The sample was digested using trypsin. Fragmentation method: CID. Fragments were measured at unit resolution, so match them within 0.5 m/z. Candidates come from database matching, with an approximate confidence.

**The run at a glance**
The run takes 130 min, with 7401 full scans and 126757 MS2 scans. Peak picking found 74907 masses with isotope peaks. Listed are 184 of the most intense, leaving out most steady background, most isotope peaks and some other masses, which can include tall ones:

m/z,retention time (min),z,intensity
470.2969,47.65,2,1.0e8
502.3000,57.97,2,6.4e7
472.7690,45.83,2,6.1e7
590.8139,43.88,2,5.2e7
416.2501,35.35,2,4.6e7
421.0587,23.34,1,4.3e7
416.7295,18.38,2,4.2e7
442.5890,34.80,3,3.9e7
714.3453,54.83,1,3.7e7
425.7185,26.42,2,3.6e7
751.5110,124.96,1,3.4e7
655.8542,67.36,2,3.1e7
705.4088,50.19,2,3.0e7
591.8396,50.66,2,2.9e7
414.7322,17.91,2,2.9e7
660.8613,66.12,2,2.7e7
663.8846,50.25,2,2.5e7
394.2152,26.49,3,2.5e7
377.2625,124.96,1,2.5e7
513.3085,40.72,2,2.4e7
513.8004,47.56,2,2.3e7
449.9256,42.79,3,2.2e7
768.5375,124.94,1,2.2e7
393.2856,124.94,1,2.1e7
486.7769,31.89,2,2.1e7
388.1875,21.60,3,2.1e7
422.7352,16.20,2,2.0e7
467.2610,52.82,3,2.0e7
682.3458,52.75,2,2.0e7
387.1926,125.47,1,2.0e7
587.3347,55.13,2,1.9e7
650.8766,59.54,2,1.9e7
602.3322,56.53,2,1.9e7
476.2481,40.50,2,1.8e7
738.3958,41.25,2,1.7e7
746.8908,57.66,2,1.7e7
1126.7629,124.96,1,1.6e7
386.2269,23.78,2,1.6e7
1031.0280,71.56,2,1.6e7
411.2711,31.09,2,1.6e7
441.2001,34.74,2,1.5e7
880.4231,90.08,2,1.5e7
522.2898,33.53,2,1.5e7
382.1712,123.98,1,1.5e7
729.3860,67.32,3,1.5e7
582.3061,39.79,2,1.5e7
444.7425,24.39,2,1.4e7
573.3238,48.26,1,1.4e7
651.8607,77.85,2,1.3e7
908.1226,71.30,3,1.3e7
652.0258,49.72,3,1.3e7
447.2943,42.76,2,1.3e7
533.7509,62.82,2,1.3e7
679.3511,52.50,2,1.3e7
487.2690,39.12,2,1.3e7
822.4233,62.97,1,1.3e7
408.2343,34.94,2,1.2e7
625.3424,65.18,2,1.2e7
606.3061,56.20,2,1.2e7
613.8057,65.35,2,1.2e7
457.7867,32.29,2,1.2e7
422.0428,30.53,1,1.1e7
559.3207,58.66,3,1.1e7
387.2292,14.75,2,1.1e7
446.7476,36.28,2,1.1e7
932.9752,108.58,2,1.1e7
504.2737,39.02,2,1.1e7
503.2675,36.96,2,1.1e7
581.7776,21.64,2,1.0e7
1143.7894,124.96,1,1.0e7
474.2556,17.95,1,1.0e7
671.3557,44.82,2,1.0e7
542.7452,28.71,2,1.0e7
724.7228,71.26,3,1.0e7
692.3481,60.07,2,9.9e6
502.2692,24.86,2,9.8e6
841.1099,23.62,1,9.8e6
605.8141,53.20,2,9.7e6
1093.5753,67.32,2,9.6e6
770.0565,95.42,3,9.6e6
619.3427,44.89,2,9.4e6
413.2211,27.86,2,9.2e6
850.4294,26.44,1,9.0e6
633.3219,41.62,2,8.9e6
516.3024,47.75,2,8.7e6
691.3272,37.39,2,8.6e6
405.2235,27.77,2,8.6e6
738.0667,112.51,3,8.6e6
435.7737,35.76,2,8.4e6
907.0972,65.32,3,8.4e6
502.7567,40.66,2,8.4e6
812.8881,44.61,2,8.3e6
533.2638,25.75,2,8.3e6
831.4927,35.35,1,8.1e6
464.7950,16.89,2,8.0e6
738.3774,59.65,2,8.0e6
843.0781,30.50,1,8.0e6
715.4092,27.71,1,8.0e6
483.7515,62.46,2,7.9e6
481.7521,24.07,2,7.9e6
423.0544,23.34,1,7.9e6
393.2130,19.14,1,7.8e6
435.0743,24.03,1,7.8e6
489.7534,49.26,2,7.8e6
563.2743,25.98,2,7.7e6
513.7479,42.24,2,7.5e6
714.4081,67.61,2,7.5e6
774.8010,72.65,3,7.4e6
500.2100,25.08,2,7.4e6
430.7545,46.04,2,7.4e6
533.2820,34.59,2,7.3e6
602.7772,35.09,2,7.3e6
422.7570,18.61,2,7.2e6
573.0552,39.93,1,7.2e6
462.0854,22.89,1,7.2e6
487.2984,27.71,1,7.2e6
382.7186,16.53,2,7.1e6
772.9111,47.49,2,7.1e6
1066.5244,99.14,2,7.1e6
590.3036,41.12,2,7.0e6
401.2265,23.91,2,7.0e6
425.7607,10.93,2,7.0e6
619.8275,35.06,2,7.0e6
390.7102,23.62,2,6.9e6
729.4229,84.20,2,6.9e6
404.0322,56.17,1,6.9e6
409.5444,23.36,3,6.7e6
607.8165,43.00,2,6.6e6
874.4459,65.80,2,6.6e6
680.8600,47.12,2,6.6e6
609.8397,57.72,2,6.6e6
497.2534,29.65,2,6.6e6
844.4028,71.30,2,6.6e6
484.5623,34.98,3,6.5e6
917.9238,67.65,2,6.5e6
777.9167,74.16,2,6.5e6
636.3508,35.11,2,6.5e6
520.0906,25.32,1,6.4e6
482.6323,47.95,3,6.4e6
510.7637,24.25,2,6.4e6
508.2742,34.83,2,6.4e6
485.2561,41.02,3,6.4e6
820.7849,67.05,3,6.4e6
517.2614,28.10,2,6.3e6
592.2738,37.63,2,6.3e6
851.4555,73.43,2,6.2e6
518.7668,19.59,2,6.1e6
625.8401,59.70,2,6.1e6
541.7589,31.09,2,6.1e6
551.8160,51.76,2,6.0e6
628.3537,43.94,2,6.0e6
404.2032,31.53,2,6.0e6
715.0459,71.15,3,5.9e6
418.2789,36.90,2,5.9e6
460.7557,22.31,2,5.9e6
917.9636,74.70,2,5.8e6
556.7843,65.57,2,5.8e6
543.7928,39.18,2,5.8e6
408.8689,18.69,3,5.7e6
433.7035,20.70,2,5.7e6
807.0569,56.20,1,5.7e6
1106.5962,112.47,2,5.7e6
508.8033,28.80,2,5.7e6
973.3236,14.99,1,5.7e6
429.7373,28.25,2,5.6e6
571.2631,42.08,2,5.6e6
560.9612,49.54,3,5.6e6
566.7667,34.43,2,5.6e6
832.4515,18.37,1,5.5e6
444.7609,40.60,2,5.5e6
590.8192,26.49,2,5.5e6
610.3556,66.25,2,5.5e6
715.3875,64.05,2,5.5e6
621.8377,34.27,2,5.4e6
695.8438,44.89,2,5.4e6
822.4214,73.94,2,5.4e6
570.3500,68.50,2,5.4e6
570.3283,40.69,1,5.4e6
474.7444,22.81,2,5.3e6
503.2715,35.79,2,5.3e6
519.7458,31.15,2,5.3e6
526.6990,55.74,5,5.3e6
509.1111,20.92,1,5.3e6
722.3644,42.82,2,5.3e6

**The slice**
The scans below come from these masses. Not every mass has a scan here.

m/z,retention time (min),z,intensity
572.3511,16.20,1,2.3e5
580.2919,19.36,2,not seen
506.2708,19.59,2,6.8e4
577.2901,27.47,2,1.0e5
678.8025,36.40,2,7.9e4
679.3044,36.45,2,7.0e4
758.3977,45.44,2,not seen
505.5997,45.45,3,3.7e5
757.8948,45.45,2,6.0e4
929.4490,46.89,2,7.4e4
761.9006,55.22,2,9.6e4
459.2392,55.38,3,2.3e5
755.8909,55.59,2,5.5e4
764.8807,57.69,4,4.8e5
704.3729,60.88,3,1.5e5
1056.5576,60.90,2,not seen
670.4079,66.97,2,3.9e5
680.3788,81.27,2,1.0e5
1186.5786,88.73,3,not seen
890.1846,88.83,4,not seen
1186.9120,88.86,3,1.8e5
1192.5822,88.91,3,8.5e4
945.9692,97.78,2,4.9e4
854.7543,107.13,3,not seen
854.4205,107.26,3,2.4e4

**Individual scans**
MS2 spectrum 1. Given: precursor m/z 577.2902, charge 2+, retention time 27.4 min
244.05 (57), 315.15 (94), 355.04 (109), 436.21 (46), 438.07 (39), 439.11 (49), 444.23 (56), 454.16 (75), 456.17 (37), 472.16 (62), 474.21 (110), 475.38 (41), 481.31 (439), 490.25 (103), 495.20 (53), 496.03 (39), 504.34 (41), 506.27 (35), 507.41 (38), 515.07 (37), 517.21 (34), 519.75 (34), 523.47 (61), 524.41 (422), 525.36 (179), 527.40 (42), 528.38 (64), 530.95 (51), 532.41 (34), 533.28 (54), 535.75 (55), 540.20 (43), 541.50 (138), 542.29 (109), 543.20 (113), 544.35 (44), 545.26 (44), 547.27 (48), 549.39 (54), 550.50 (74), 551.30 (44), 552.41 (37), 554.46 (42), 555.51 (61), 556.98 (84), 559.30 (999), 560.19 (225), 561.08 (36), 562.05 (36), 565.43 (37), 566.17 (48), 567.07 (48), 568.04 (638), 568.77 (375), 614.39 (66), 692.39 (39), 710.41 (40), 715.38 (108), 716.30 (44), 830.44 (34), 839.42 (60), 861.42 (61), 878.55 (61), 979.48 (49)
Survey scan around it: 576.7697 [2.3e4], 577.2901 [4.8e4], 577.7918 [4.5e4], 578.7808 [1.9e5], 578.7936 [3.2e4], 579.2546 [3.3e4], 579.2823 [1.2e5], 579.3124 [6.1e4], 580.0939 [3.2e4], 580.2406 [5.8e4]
Sequence: SSTYTAVEAPK
P(correct): 0.99
Explained peaks: 568.04 [precursor-H2O++] | 481.31 [y(9)-H2O++] | 543.20 [y(5)] | 715.38 [y(7)] | 490.25 [y(9)++] | 315.15 [y(3)] | 614.39 [y(6)] | 878.55 [y(8)] | 861.42 [y(8)-NH3] | 839.42 [b(8)] | 244.05 [y(2)] | 444.23 [y(4)] | 439.11 [b(4)] | 716.30 [y(7) 13C] | 544.35 [y(5) 13C] | 540.20 [b(5)] | 710.41 [b(7)] | 692.39 [b(7)-H2O]

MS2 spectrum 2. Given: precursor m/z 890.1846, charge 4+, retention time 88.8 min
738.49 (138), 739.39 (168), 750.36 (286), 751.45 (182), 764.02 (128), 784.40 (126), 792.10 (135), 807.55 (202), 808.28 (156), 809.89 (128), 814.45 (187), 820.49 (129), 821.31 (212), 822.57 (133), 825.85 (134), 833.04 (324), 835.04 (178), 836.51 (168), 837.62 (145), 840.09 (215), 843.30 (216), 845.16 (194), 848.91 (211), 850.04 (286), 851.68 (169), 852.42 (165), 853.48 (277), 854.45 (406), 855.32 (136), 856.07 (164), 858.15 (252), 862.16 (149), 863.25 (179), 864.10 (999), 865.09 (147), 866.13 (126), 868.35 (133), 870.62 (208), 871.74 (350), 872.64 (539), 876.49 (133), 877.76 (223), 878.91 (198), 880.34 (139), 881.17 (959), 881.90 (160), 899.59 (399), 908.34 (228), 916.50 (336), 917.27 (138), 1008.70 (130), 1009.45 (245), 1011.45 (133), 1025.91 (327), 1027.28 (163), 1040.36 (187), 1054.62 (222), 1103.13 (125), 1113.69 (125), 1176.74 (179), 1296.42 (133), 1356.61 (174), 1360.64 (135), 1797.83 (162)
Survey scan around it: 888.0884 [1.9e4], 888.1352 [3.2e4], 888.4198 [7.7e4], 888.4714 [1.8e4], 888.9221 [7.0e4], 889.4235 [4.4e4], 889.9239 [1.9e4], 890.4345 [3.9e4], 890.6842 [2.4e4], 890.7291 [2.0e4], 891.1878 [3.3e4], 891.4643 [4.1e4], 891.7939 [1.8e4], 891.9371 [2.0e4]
Sequence: AASAIEPFALEQLEANAAPPEVSELTSADVMEEK
P(correct): 0.60
Explained peaks: 864.10 [b(17)++] | 881.17 [y(16)++] | 899.59 [b(18)++] | 916.50 [y(17)++] | 750.36 [y(6)] | 1009.45 [y(9)] | 908.34 [y(8)] | 821.31 [y(7)] | 751.45 [y(6) 13C] | 1797.83 [b(18)]

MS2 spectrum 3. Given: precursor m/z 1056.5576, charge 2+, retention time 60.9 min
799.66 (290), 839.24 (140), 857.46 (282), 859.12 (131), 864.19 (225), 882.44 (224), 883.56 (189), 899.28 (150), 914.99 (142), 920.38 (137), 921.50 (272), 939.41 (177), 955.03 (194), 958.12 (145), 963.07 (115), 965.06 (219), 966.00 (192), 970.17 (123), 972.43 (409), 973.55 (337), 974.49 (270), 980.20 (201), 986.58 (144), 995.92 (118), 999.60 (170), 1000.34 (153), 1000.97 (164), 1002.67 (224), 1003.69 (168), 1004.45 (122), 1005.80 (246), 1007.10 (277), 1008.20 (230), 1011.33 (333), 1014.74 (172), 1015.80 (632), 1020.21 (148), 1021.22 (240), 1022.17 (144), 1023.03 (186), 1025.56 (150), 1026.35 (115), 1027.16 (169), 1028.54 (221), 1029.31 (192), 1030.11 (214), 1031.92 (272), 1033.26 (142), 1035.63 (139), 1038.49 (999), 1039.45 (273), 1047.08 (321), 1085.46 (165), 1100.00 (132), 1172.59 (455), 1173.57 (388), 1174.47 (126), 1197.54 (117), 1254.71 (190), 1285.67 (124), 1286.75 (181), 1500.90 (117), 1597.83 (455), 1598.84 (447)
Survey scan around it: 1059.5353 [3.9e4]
Sequence: IGLTEPSQLSIDQNAQGLAR selected as M+1
P(correct): 0.90
Explained peaks: 1172.59 [y(11)] | 1597.83 [y(15)] | 1598.84 [y(15) 13C] | 972.43 [y(9)] | 1173.57 [y(11) 13C] | 1047.08 [precursor-H2O++] | 799.66 [y(15)++] | 857.46 [y(8)] | 921.50 [b(9)-H2O] | 864.19 [y(16)++] | 1254.71 [b(12)] | 939.41 [b(9)] | 999.60 [y(19)++] | 1085.46 [y(10)] | 1285.67 [y(12)] | 1500.90 [y(14)]

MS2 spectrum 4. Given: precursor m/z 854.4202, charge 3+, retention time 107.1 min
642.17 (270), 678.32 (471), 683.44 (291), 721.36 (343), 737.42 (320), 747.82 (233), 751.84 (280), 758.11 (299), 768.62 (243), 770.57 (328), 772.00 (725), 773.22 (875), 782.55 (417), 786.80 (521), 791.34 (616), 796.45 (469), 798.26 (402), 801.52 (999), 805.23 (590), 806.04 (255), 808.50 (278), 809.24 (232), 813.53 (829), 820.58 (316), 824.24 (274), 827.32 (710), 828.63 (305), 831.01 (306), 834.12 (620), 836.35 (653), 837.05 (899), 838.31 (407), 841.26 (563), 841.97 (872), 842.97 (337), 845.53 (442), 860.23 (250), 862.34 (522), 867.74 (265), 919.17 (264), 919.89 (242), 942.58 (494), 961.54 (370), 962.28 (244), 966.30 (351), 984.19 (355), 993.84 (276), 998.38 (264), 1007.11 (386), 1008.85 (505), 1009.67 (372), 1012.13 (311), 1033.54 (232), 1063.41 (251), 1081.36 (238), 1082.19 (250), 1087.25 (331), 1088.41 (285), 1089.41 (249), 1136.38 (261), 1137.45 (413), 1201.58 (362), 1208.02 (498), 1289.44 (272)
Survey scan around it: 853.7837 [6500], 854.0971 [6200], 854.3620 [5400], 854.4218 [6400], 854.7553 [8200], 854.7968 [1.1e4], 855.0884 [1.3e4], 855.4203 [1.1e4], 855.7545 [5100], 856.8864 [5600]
Sequence: AEEDVSNIMVLAEQAVALEMEAAK
P(correct): 0.90
Explained peaks: 791.34 [y(7)] | 862.34 [y(8)] | 786.80 [y(15)++] | 1208.02 [b(23)++] | 942.58 [b(18)++] | 678.32 [y(6)] | 1137.45 [b(21)++] | 1007.11 [b(19)++] | 961.54 [y(9)] | 1201.58 [b(11)] | 966.30 [y(18)++] | 737.42 [y(14)++] | 1289.44 [y(12)]

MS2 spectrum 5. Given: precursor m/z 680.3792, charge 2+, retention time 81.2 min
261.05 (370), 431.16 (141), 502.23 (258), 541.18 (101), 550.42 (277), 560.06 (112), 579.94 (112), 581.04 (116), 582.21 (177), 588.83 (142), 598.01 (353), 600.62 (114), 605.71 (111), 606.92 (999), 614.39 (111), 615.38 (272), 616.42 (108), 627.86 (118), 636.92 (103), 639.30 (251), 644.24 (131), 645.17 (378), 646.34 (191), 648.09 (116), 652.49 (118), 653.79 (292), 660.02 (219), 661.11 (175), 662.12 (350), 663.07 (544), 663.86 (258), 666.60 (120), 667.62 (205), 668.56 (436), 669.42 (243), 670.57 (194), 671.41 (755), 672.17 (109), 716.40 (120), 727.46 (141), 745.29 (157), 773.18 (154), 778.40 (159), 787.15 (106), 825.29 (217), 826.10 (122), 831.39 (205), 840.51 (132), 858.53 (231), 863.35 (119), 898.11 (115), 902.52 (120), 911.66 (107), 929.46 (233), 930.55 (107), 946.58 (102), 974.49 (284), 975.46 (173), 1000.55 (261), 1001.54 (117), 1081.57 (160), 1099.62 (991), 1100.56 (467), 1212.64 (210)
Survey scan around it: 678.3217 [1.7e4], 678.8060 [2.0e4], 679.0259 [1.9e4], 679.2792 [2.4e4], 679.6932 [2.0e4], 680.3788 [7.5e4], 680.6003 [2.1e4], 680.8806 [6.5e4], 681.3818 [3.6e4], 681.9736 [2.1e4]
Sequence: VGTGAPVYLAAVLE
P(correct): 0.99
Explained peaks: 1099.62 [b(12)] | 671.41 [precursor-H2O++] | 1100.56 [b(12) 13C] | 261.05 [y(2)] | 974.49 [y(9)] | 615.38 [y(6)] | 1000.55 [b(11)] | 502.23 [y(5)] | 929.46 [b(10)] | 858.53 [b(9)] | 1212.64 [b(13)] | 582.21 [b(7)] | 975.46 [y(9) 13C] | 1081.57 [b(12)-H2O] | 778.40 [y(7)] | 745.29 [b(8)] | 431.16 [y(4)] | 840.51 [b(9)-H2O] | 1001.54 [b(11) 13C] | 616.42 [y(6) 13C] | 930.55 [b(10) 13C]

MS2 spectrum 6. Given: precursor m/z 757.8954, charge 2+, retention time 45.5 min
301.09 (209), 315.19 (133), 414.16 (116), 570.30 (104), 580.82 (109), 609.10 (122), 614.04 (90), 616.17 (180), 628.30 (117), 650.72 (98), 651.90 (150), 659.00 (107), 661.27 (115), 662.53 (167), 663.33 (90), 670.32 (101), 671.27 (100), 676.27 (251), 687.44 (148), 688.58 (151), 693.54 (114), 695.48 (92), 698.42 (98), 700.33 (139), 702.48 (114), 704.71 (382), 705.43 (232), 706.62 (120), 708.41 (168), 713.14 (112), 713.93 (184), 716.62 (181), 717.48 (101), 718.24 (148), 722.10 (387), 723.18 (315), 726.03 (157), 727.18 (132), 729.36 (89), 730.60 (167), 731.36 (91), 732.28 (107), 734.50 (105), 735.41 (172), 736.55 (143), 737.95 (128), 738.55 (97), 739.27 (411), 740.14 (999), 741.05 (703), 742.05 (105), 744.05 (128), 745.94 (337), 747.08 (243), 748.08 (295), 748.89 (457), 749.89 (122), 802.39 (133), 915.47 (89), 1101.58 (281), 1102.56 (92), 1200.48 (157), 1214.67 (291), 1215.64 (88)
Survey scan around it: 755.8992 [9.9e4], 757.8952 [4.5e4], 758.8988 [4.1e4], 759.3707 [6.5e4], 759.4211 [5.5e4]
Sequence: YHIGEIDASTIPAK
P(correct): 0.99
Explained peaks: 748.89 [precursor-H2O++] | 1214.67 [y(12)] | 1101.58 [y(11)] | 301.09 [b(2)] | 1200.48 [b(11)] | 687.44 [y(7)] | 802.39 [y(8)] | 315.19 [y(3)] | 414.16 [b(3)] | 670.32 [y(7)-NH3] | 1102.56 [y(11) 13C] | 915.47 [y(9)] | 1215.64 [y(12) 13C]

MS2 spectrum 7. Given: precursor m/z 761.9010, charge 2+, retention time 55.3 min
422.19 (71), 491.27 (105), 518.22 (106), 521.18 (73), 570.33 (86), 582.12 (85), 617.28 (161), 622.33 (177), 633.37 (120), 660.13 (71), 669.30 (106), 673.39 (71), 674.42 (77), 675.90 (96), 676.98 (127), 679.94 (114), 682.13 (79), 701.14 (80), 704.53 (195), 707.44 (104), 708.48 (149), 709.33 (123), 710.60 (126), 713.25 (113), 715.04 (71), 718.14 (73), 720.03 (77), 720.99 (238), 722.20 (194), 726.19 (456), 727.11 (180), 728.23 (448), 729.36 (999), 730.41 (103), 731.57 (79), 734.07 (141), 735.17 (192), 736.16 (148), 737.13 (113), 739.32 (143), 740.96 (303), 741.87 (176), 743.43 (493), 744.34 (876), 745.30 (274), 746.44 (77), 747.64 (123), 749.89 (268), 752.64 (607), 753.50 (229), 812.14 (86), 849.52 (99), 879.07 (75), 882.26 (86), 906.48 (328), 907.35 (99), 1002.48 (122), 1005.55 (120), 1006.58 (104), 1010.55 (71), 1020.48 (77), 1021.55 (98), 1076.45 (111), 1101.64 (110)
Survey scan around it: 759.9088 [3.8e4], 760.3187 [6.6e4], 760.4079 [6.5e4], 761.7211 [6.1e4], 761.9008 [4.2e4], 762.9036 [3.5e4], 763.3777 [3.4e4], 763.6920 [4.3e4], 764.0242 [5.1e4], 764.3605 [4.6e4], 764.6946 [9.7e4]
Sequence: AVLYAVGNTLVC[Carbamidomethyl]DK
P(correct): 0.99
Explained peaks: 752.64 [precursor-H2O++] | 726.19 [y(13)++] | 906.48 [y(8)] | 735.17 [y(6)] | 617.28 [b(6)] | 676.98 [y(12)++] | 1002.48 [b(10)] | 1005.55 [y(9)] | 1076.45 [y(10)] | 1101.64 [b(11)] | 518.22 [b(5)] | 907.35 [y(8) 13C] | 849.52 [y(7)] | 674.42 [b(7)] | 521.18 [y(4)] | 422.19 [y(3)]

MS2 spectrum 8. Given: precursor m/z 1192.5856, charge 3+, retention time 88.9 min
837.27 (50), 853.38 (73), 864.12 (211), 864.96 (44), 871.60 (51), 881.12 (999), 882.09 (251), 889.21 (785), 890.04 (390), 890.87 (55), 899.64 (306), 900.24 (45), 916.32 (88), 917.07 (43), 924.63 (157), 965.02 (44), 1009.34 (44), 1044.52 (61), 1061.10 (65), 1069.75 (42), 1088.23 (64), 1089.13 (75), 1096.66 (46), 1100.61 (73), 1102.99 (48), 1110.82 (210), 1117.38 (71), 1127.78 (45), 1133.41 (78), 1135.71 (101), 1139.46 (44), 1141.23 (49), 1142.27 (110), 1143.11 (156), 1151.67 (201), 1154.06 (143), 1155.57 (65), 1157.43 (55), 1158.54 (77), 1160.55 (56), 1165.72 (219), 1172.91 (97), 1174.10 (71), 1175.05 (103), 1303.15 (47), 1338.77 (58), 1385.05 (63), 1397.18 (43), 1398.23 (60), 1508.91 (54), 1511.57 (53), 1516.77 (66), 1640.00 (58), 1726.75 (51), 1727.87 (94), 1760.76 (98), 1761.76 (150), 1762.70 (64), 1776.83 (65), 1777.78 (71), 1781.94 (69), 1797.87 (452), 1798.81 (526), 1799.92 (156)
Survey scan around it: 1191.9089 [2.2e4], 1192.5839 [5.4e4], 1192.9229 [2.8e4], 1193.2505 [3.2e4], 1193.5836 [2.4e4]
Sequence: AASAIEPFALEQLEANAAPPEVSELTSADVM[Oxidation]EEK selected as M+2
P(correct): 0.60
Explained peaks: 889.21 [y(16)++] | 1798.81 [b(18) 13C] | 1797.87 [b(18)] | 899.64 [b(18)++] | 864.12 [b(17)++] | 1110.82 [b(22)++] | 924.63 [y(17)++ or y(8)] | 1154.06 [b(23)++] | 1100.61 [b(11)] | 1777.78 [y(16) 13C] | 1061.10 [b(21)++] | 1776.83 [y(16)] | 1726.75 [b(17)] | 837.27 [y(7)]

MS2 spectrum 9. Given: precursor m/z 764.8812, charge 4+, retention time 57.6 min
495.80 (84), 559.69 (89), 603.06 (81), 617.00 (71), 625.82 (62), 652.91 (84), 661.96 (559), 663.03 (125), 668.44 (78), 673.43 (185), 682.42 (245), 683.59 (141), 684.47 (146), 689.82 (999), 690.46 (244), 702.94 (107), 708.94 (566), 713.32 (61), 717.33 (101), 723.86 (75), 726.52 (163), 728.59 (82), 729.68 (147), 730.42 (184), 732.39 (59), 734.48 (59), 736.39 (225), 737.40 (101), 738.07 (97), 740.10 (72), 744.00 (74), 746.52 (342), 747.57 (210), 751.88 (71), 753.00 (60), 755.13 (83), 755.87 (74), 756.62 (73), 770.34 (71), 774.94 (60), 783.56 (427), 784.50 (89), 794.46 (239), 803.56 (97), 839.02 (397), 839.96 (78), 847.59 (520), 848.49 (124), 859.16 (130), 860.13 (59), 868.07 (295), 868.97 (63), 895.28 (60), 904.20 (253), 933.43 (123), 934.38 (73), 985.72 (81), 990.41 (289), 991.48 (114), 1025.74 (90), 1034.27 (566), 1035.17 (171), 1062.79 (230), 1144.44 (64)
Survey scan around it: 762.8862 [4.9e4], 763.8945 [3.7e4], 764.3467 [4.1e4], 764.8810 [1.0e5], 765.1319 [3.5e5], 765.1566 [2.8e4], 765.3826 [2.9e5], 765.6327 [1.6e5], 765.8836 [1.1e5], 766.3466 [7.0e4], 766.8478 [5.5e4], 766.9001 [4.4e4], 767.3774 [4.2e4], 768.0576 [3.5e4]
Sequence: MHLSATEYGPYLQNEPSPLHTTTIVEK
P(correct): 0.90
Explained peaks: 689.82 [y(18)+++] | 708.94 [y(19)+++] | 1034.27 [y(18)++] | 661.96 [y(12)++] | 847.59 [y(15)++] | 783.56 [y(14)++] | 746.52 [b(13)++] | 868.07 [b(15)++] | 990.41 [b(9)] | 904.20 [y(16)++] | 682.42 [b(12)++] | 690.46 [y(6)] | 794.46 [b(14)-H2O++] | 1062.79 [y(19)++] | 726.52 [y(13)++] | 933.43 [b(8)] | 991.48 [b(9) 13C] | 803.56 [b(14)++] | 495.80 [b(9)++] | 985.72 [y(17)++] | 934.38 [b(8) 13C] | 770.34 [b(7)] | 625.82 [b(11)++]

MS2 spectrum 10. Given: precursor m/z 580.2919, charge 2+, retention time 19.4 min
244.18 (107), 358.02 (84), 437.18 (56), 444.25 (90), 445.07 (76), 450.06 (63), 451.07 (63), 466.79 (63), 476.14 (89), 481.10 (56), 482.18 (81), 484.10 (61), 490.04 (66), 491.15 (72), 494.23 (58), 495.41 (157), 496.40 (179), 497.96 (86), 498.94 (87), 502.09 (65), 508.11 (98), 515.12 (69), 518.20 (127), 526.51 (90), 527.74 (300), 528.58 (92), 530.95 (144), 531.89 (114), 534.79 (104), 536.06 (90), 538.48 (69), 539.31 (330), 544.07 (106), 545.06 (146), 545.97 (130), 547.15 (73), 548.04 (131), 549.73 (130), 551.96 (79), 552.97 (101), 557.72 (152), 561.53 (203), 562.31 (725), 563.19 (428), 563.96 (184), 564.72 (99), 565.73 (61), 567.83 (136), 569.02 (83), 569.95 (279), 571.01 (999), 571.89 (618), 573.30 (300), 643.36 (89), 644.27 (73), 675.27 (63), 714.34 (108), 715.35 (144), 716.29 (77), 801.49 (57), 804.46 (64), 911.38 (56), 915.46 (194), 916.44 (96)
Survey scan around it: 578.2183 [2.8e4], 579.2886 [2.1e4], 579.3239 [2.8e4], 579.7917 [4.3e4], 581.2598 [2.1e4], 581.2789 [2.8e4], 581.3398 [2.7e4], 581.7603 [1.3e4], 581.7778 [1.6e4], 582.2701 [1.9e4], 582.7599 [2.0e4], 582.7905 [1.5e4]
Sequence: SGVNSAAQEAPK selected as M+1
P(correct): 0.99
Explained peaks: 571.01 [precursor-H2O++] | 915.46 [y(9) or b(10)] | 715.35 [b(8)] | 714.34 [y(7)] | 244.18 [y(2) or b(3)] | 444.25 [y(4)] | 643.36 [y(6)] | 716.29 [b(8) 13C] | 801.49 [y(8)]

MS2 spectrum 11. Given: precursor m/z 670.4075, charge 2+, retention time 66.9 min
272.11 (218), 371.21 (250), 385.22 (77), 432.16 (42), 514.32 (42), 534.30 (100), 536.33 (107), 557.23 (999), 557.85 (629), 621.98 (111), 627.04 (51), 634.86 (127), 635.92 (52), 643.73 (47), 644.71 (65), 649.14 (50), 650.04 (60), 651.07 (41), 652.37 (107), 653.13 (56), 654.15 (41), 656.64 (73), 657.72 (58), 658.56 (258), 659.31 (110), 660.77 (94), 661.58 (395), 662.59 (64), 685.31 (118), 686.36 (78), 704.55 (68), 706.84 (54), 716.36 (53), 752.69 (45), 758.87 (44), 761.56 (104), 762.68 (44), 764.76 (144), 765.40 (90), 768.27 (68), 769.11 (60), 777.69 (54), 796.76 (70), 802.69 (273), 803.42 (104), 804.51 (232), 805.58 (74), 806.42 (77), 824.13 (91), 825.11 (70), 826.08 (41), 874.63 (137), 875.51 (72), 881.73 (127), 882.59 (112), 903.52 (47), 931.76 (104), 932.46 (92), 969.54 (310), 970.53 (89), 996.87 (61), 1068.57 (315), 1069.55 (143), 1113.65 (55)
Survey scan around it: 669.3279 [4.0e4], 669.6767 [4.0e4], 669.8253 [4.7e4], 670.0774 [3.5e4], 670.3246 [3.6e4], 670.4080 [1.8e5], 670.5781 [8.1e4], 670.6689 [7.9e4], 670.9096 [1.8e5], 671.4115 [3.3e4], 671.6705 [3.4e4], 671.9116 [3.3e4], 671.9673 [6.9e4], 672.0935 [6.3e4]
Sequence: LLPLVGNVYVPR
P(correct): 0.99
Explained peaks: 557.23 [y(10)++] | 661.58 [precursor-H2O++] | 1068.57 [b(10)] | 969.54 [b(9)] | 371.21 [y(3)] | 804.51 [y(7)] | 272.11 [y(2)] | 1069.55 [b(10) 13C] | 536.33 [b(5)] | 534.30 [y(4)] | 970.53 [b(9) 13C] | 806.42 [b(8)] | 805.58 [y(7) 13C] | 1113.65 [y(10)] | 903.52 [y(8)]

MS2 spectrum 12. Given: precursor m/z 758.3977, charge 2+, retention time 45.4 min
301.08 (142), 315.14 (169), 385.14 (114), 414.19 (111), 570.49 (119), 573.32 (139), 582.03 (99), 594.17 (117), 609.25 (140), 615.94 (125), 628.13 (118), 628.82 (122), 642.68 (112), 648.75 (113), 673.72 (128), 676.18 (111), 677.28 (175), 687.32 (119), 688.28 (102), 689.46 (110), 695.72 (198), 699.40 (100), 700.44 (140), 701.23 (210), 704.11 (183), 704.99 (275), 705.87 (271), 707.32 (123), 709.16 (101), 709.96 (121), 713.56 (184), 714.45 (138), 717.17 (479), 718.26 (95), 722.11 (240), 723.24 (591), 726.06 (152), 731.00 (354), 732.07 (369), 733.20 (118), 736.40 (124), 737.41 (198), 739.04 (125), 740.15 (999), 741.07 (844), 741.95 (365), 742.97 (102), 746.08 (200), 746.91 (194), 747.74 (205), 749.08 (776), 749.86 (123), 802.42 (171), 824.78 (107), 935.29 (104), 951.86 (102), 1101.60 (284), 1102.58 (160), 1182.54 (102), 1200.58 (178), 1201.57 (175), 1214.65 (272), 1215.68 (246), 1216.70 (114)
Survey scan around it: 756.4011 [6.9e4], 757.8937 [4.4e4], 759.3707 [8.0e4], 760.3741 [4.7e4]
Sequence: YHIGEIDASTIPAK selected as M+1
P(correct): 0.99
Explained peaks: 749.08 [precursor-H2O++] | 1101.60 [y(11)] | 1214.65 [y(12)] | 1215.68 [y(12) 13C] | 713.56 [b(6)] | 1200.58 [b(11)] | 802.42 [y(8)] | 315.14 [y(3)] | 1102.58 [y(11) 13C] | 301.08 [b(2)] | 687.32 [y(7)] | 414.19 [b(3)] | 1182.54 [b(11)-H2O]

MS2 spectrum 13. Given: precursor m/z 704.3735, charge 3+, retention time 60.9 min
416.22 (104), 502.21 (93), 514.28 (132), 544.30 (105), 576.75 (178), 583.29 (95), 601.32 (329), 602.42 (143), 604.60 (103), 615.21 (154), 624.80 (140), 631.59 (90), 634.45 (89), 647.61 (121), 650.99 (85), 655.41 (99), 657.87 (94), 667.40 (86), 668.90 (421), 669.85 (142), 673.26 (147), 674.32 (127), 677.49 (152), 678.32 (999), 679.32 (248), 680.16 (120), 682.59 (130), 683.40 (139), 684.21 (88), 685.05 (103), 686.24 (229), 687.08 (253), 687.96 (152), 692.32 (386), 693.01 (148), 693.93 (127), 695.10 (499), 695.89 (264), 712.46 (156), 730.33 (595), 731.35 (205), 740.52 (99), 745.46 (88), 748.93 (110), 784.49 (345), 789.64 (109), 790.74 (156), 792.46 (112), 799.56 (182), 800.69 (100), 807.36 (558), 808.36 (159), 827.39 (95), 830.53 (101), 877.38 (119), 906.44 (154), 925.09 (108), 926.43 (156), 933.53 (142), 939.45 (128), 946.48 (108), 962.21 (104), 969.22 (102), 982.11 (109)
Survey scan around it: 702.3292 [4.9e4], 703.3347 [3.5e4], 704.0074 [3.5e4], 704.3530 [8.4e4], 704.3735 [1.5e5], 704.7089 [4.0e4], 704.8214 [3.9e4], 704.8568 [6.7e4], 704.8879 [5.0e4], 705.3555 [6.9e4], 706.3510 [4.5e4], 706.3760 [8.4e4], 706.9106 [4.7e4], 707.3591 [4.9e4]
Sequence: IGLTEPSQLSIDQNAQGLAR
P(correct): 0.90
Explained peaks: 692.32 [b(13)++] | 784.49 [b(15)++] | 799.56 [y(15)++] | 615.21 [y(6)] | 933.53 [b(18)++] | 514.28 [b(5)] | 939.45 [b(9)] | 748.93 [b(14)++] | 544.30 [y(5)] | 416.22 [y(4)] | 969.22 [b(19)++]

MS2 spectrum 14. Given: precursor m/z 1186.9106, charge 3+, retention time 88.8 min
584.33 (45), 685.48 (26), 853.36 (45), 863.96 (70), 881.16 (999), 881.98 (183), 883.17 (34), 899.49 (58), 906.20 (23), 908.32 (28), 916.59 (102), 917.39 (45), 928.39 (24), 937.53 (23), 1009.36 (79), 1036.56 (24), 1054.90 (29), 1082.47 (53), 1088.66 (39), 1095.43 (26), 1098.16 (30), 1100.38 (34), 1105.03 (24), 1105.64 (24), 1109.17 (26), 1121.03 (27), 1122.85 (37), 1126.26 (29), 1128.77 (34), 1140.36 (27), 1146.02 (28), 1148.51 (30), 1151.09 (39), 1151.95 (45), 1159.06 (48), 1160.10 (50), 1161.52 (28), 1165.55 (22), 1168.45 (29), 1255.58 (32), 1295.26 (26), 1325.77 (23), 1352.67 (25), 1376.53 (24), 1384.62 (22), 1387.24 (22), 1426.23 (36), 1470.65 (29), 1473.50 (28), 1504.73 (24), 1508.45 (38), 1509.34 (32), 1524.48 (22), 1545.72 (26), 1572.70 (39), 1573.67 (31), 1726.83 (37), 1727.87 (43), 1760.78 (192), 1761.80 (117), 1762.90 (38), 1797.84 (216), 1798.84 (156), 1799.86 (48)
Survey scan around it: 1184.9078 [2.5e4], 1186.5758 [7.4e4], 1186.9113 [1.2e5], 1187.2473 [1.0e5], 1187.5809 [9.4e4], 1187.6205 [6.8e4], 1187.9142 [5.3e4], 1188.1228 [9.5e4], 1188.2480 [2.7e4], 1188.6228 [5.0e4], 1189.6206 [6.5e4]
Sequence: AASAIEPFALEQLEANAAPPEVSELTSADVMEEK selected as M+1
P(correct): 0.90
Explained peaks: 881.16 [y(16)++] | 1797.84 [b(18)] | 1760.78 [y(16)] | 1798.84 [b(18) 13C] | 1761.80 [y(16) 13C] | 916.59 [y(17)++] | 1009.36 [y(9)] | 863.96 [b(17)++] | 899.49 [b(18)++] | 1082.47 [b(11)-H2O] | 1727.87 [b(17) 13C] | 1572.70 [y(29)++] | 1508.45 [y(28)++] | 1726.83 [b(17)] | 1470.65 [b(14)] | 908.32 [y(8)] | 1109.17 [y(21)++] | 1325.77 [b(26)++] | 1165.55 [y(22)++]

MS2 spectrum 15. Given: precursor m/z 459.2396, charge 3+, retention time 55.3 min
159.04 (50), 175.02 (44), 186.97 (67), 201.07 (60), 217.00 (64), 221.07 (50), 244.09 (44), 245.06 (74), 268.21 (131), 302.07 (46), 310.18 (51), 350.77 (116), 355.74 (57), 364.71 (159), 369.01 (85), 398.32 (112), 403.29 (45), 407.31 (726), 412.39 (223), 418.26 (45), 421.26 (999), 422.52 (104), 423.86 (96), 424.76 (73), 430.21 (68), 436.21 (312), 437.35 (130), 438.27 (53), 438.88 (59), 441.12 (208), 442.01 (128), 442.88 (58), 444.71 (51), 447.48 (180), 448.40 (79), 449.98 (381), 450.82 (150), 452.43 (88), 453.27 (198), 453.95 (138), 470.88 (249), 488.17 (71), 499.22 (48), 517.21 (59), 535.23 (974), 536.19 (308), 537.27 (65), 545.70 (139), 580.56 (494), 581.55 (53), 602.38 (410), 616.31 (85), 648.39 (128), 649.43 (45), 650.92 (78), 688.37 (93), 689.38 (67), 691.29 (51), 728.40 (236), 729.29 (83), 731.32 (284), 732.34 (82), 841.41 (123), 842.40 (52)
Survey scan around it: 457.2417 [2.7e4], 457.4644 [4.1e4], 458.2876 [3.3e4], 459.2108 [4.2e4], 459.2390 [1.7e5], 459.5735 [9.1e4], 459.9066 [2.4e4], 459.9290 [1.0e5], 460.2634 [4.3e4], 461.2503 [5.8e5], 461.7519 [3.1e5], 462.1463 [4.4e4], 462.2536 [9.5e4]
Sequence: DTFHNLIVGTMK
P(correct): 0.99
Explained peaks: 421.26 [b(7)++] | 535.23 [y(5)] | 580.56 [y(10)++] | 436.21 [y(4)] | 536.19 [y(5) 13C] | 470.88 [b(8)++] | 728.40 [b(6)] | 412.39 [b(7)-H2O++] | 453.27 [precursor-H2O+++] | 364.71 [b(6)++] | 268.21 [y(5)++] | 648.39 [y(6)] | 841.41 [b(7)] | 729.29 [b(6) 13C] | 217.00 [b(2)] | 842.40 [b(7) 13C] | 499.22 [b(9)++] | 649.43 [y(6) 13C] | 418.26 [y(4)-H2O]

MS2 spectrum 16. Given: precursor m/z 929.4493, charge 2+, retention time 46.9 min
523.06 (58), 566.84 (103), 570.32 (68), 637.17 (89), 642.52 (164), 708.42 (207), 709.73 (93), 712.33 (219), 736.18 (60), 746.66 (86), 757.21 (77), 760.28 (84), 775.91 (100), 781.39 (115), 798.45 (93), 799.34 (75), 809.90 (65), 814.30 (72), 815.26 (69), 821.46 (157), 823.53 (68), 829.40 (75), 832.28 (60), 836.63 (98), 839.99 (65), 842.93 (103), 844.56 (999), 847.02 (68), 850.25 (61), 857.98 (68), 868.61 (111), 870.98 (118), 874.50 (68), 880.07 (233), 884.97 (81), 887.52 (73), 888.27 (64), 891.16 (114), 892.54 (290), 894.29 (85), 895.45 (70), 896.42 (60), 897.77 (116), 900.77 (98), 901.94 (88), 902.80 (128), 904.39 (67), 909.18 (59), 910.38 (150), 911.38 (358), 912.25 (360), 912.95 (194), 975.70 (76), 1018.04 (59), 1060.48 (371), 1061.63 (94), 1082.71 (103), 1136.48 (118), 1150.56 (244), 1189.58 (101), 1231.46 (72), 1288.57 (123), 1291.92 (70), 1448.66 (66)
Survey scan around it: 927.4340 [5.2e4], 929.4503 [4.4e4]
Sequence: GLPAAC[Carbamidomethyl]GGNPAALSNC[Carbamidomethyl]SLK
P(correct): 0.99
Explained peaks: 844.56 [y(17)++] | 1060.48 [y(10)] | 892.54 [y(8)] | 1150.56 [b(13)] | 708.42 [y(6)] | 821.46 [y(7)] | 1288.57 [y(13)] | 781.39 [b(9)-NH3] | 1061.63 [y(10) 13C] | 798.45 [b(9)] | 760.28 [y(15)++] | 1231.46 [y(12)] | 874.50 [y(8)-H2O] | 570.32 [b(6)] | 1448.66 [y(14)]

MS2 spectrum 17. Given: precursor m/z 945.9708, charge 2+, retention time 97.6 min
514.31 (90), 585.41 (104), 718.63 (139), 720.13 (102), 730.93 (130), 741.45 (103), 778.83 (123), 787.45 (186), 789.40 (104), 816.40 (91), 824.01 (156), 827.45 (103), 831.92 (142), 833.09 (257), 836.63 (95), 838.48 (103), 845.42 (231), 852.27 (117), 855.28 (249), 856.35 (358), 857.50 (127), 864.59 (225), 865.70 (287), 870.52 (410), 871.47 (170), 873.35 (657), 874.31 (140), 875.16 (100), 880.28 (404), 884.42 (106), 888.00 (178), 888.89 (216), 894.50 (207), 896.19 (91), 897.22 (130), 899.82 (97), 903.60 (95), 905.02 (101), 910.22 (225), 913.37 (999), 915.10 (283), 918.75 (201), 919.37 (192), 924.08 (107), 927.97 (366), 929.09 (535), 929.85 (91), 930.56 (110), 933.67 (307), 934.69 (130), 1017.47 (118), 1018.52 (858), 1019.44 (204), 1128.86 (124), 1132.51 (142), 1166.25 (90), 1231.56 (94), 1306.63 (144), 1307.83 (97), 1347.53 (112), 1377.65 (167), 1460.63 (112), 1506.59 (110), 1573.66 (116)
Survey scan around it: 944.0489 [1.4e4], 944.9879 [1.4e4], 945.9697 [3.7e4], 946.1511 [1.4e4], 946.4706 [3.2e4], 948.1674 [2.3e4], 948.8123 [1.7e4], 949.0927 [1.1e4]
Sequence: AELAEASSNPETFLLDAL
P(correct): 0.90
Explained peaks: 1018.52 [y(9)] | 873.35 [b(9)] | 856.35 [b(9)-NH3] | 855.28 [b(9)-H2O] | 1019.44 [y(9) 13C] | 1377.65 [y(13)] | 1306.63 [y(12)] | 1132.51 [y(10)] | 874.31 [b(9) 13C] | 857.50 [b(9)-NH3 13C] | 1573.66 [b(15)] | 1460.63 [b(14)] | 1347.53 [b(13)] | 1506.59 [y(14)] | 585.41 [b(6)] | 741.45 [b(8)-H2O] | 1307.83 [y(12) 13C] | 514.31 [b(5)]

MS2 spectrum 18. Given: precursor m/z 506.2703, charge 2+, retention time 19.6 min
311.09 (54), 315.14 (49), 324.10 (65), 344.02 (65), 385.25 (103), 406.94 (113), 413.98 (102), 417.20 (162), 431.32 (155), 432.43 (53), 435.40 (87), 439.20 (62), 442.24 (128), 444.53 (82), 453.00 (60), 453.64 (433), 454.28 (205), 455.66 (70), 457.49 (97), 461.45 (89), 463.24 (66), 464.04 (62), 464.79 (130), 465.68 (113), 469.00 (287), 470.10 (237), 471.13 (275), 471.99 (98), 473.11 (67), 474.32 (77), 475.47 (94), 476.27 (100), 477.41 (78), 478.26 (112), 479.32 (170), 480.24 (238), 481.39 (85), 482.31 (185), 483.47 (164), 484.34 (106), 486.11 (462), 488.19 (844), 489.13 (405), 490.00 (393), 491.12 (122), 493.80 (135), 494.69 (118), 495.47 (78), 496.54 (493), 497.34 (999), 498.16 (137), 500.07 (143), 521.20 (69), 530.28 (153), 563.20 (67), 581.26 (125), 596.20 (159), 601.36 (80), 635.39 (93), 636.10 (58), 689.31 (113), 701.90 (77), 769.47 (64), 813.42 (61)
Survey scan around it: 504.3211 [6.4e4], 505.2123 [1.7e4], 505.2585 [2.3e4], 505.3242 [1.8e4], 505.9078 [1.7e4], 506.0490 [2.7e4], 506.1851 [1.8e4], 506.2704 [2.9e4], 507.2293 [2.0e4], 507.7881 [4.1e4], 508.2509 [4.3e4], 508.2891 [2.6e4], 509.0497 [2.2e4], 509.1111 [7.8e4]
Sequence: GAGGPAAVGAAGR
P(correct): 0.85
Explained peaks: 497.34 [precursor-H2O++] | 482.31 [b(7)] | 431.32 [y(5)] | 530.28 [y(6)] | 581.26 [b(8)] | 385.25 [y(9)++] | 601.36 [y(7)] | 563.20 [b(8)-H2O] | 769.47 [y(9)] | 432.43 [y(5) 13C]

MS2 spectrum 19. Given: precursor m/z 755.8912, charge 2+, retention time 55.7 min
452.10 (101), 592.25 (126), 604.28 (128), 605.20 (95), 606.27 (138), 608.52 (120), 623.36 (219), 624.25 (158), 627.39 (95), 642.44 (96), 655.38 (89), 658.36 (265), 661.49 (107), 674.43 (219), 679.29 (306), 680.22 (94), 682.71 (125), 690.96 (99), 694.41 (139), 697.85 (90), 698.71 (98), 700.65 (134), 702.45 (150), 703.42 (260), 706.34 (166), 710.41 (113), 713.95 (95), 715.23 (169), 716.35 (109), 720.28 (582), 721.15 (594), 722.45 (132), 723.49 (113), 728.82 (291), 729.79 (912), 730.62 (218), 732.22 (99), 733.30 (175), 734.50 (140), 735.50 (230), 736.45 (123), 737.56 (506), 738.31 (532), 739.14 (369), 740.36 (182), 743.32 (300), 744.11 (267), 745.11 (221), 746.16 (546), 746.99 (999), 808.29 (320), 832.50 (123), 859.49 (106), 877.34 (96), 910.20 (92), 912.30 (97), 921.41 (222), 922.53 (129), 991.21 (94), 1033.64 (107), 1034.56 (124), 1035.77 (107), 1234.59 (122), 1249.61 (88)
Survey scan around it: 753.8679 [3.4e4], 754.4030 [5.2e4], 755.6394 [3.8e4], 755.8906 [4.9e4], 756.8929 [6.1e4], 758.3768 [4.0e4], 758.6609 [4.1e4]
Sequence: IYSILLESNTDSR
P(correct): 0.99
Explained peaks: 746.99 [precursor-H2O++] | 808.29 [y(7)] | 679.29 [y(6)] | 703.42 [b(6)] | 921.41 [y(8)] | 922.53 [y(8) 13C] | 592.25 [y(5)] | 1034.56 [y(9)] | 832.50 [b(7)] | 1234.59 [y(11)] | 1033.64 [b(9)] | 680.22 [y(6) 13C] | 1249.61 [b(11)]

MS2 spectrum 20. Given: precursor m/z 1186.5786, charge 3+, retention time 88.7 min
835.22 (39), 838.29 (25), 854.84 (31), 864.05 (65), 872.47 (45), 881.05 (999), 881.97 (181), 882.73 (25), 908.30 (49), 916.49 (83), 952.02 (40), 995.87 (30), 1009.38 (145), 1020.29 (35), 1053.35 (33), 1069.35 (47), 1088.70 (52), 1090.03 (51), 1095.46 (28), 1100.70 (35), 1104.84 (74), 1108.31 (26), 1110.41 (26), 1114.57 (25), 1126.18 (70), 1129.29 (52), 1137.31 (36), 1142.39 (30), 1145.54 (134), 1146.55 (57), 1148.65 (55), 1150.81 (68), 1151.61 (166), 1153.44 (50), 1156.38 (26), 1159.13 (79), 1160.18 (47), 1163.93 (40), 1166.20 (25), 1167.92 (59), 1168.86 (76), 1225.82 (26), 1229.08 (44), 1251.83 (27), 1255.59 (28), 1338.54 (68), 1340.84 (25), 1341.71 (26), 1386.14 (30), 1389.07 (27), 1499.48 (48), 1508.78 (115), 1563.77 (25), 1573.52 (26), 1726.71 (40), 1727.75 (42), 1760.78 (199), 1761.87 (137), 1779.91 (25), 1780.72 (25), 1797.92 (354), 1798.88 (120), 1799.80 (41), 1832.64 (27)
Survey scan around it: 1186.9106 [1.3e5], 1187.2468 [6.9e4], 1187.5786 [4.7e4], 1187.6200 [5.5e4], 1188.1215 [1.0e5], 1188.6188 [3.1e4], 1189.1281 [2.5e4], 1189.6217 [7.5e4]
Sequence: AASAIEPFALEQLEANAAPPEVSELTSADVMEEK
P(correct): 0.90
Explained peaks: 881.05 [y(16)++] | 1797.92 [b(18)] | 1760.78 [y(16)] | 1009.38 [y(9)] | 1761.87 [y(16) 13C] | 1145.54 [b(23)-H2O++ or b(23)-NH3++] | 1798.88 [b(18) 13C] | 916.49 [y(17)++] | 1338.54 [y(12)] | 864.05 [b(17)++] | 908.30 [y(8)] | 1727.75 [b(17) 13C] | 1726.71 [b(17)] | 952.02 [y(18)++] | 1386.14 [y(26)++]

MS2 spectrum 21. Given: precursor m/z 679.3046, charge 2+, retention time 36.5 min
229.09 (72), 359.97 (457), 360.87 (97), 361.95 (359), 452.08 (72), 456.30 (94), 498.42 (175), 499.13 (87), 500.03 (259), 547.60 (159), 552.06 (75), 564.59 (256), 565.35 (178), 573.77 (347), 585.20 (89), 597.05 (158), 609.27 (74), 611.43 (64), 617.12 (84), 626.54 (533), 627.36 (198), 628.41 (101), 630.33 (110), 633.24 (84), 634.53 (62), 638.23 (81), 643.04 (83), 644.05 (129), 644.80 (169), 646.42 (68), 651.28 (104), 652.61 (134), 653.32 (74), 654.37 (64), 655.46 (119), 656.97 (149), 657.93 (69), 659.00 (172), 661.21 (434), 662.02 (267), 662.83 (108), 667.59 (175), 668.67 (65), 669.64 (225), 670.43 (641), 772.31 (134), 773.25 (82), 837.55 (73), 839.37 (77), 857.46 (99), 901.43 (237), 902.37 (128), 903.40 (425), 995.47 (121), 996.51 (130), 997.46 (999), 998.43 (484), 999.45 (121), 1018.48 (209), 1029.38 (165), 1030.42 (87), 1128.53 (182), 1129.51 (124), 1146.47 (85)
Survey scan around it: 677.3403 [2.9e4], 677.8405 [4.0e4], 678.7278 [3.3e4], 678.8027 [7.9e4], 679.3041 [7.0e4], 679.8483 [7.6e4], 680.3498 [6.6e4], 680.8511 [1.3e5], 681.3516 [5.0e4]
Sequence: VEVQEYDMSEK selected as M+1
P(correct): 0.70
Explained peaks: 901.43 [y(7)] | 669.64 [precursor-H2O++] | 1128.53 [y(9)] | 1029.38 [y(8)] | 772.31 [y(6)] | 902.37 [y(7) 13C] | 1129.51 [y(9) 13C] | 456.30 [b(4)] | 585.20 [b(5)] | 1030.42 [y(8) 13C] | 773.25 [y(6) 13C] | 609.27 [y(5)] | 229.09 [b(2)]

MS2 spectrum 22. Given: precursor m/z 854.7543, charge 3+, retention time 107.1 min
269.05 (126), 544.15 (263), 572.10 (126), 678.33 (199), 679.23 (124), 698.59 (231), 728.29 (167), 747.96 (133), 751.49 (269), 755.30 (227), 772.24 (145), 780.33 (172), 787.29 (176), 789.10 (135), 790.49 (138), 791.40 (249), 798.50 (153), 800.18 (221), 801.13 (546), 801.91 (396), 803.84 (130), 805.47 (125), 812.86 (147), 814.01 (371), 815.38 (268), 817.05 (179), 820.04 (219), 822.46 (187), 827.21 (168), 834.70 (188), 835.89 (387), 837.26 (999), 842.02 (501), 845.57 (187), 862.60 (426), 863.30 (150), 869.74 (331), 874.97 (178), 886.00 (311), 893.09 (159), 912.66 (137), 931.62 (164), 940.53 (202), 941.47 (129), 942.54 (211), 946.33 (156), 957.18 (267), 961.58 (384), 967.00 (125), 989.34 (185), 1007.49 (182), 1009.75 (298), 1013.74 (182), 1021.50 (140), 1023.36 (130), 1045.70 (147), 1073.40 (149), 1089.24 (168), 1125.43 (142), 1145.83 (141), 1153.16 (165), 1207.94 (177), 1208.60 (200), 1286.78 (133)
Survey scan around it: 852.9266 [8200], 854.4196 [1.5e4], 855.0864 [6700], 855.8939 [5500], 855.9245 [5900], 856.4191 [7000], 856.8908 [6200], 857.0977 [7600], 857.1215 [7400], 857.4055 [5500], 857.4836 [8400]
Sequence: AEEDVSNIMVLAEQAVALEMEAAK selected as M+1
P(correct): 0.90
Explained peaks: 801.13 [b(15)++] | 862.60 [y(8)] | 961.58 [y(9)] | 886.00 [b(17)++] | 1009.75 [y(19)++] | 544.15 [b(5)] | 791.40 [y(7)] | 942.54 [b(18)++] | 678.33 [y(6)] | 989.34 [b(9)] | 1007.49 [b(19)++] | 787.29 [y(15)++]

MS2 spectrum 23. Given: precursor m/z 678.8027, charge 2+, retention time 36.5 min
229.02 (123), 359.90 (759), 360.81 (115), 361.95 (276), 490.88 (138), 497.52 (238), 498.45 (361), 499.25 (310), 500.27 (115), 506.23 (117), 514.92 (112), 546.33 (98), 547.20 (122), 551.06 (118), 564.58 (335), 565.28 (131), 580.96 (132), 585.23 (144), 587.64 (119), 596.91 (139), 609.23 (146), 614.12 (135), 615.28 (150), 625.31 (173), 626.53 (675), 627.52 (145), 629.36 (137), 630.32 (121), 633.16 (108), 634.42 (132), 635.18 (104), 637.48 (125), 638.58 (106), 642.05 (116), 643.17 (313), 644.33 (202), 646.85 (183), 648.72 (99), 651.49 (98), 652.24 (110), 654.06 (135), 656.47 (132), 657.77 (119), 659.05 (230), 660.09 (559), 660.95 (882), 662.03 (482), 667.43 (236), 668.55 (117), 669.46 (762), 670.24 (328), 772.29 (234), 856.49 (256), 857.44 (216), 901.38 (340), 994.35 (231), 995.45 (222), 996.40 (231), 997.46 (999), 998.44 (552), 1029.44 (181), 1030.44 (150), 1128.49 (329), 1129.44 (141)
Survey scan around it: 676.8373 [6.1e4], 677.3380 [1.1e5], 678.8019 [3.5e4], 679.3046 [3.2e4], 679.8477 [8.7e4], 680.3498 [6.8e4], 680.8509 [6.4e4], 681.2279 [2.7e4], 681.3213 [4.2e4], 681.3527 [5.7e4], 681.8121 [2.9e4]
Sequence: VEVQEYDMSEK
P(correct): 0.99
Explained peaks: 669.46 [precursor-H2O++] | 901.38 [y(7)] | 564.58 [y(9)++] | 1128.49 [y(9)] | 772.29 [y(6)] | 994.35 [b(8)] | 1029.44 [y(8)] | 1030.44 [y(8) 13C] | 609.23 [y(5)] | 585.23 [b(5)] | 1129.44 [y(9) 13C] | 629.36 [y(10)++] | 229.02 [b(2)]

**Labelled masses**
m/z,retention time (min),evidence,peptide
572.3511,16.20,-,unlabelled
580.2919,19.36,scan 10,SGVNSAAQEAPK selected as M+1
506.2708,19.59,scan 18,GAGGPAAVGAAGR
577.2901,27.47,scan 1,SSTYTAVEAPK
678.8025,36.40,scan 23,VEVQEYDMSEK
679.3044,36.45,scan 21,VEVQEYDMSEK selected as M+1 (uncertain)
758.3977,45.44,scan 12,YHIGEIDASTIPAK selected as M+1
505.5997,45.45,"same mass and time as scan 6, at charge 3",YHIGEIDASTIPAK
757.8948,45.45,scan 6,YHIGEIDASTIPAK
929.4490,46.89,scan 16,GLPAAC[Carbamidomethyl]GGNPAALSNC[Carbamidomethyl]SLK
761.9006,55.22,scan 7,AVLYAVGNTLVC[Carbamidomethyl]DK
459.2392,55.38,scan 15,DTFHNLIVGTMK
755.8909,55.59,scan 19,IYSILLESNTDSR
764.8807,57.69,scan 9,MHLSATEYGPYLQNEPSPLHTTTIVEK
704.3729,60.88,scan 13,IGLTEPSQLSIDQNAQGLAR
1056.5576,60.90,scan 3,IGLTEPSQLSIDQNAQGLAR selected as M+1
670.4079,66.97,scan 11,LLPLVGNVYVPR
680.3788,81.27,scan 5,VGTGAPVYLAAVLE
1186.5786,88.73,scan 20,AASAIEPFALEQLEANAAPPEVSELTSADVMEEK
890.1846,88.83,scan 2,AASAIEPFALEQLEANAAPPEVSELTSADVMEEK (uncertain)
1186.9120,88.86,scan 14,AASAIEPFALEQLEANAAPPEVSELTSADVMEEK selected as M+1
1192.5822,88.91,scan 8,AASAIEPFALEQLEANAAPPEVSELTSADVM[Oxidation]EEK selected as M+2 (uncertain)
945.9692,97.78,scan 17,AELAEASSNPETFLLDAL
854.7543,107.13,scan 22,AEEDVSNIMVLAEQAVALEMEAAK selected as M+1
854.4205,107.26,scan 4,AEEDVSNIMVLAEQAVALEMEAAK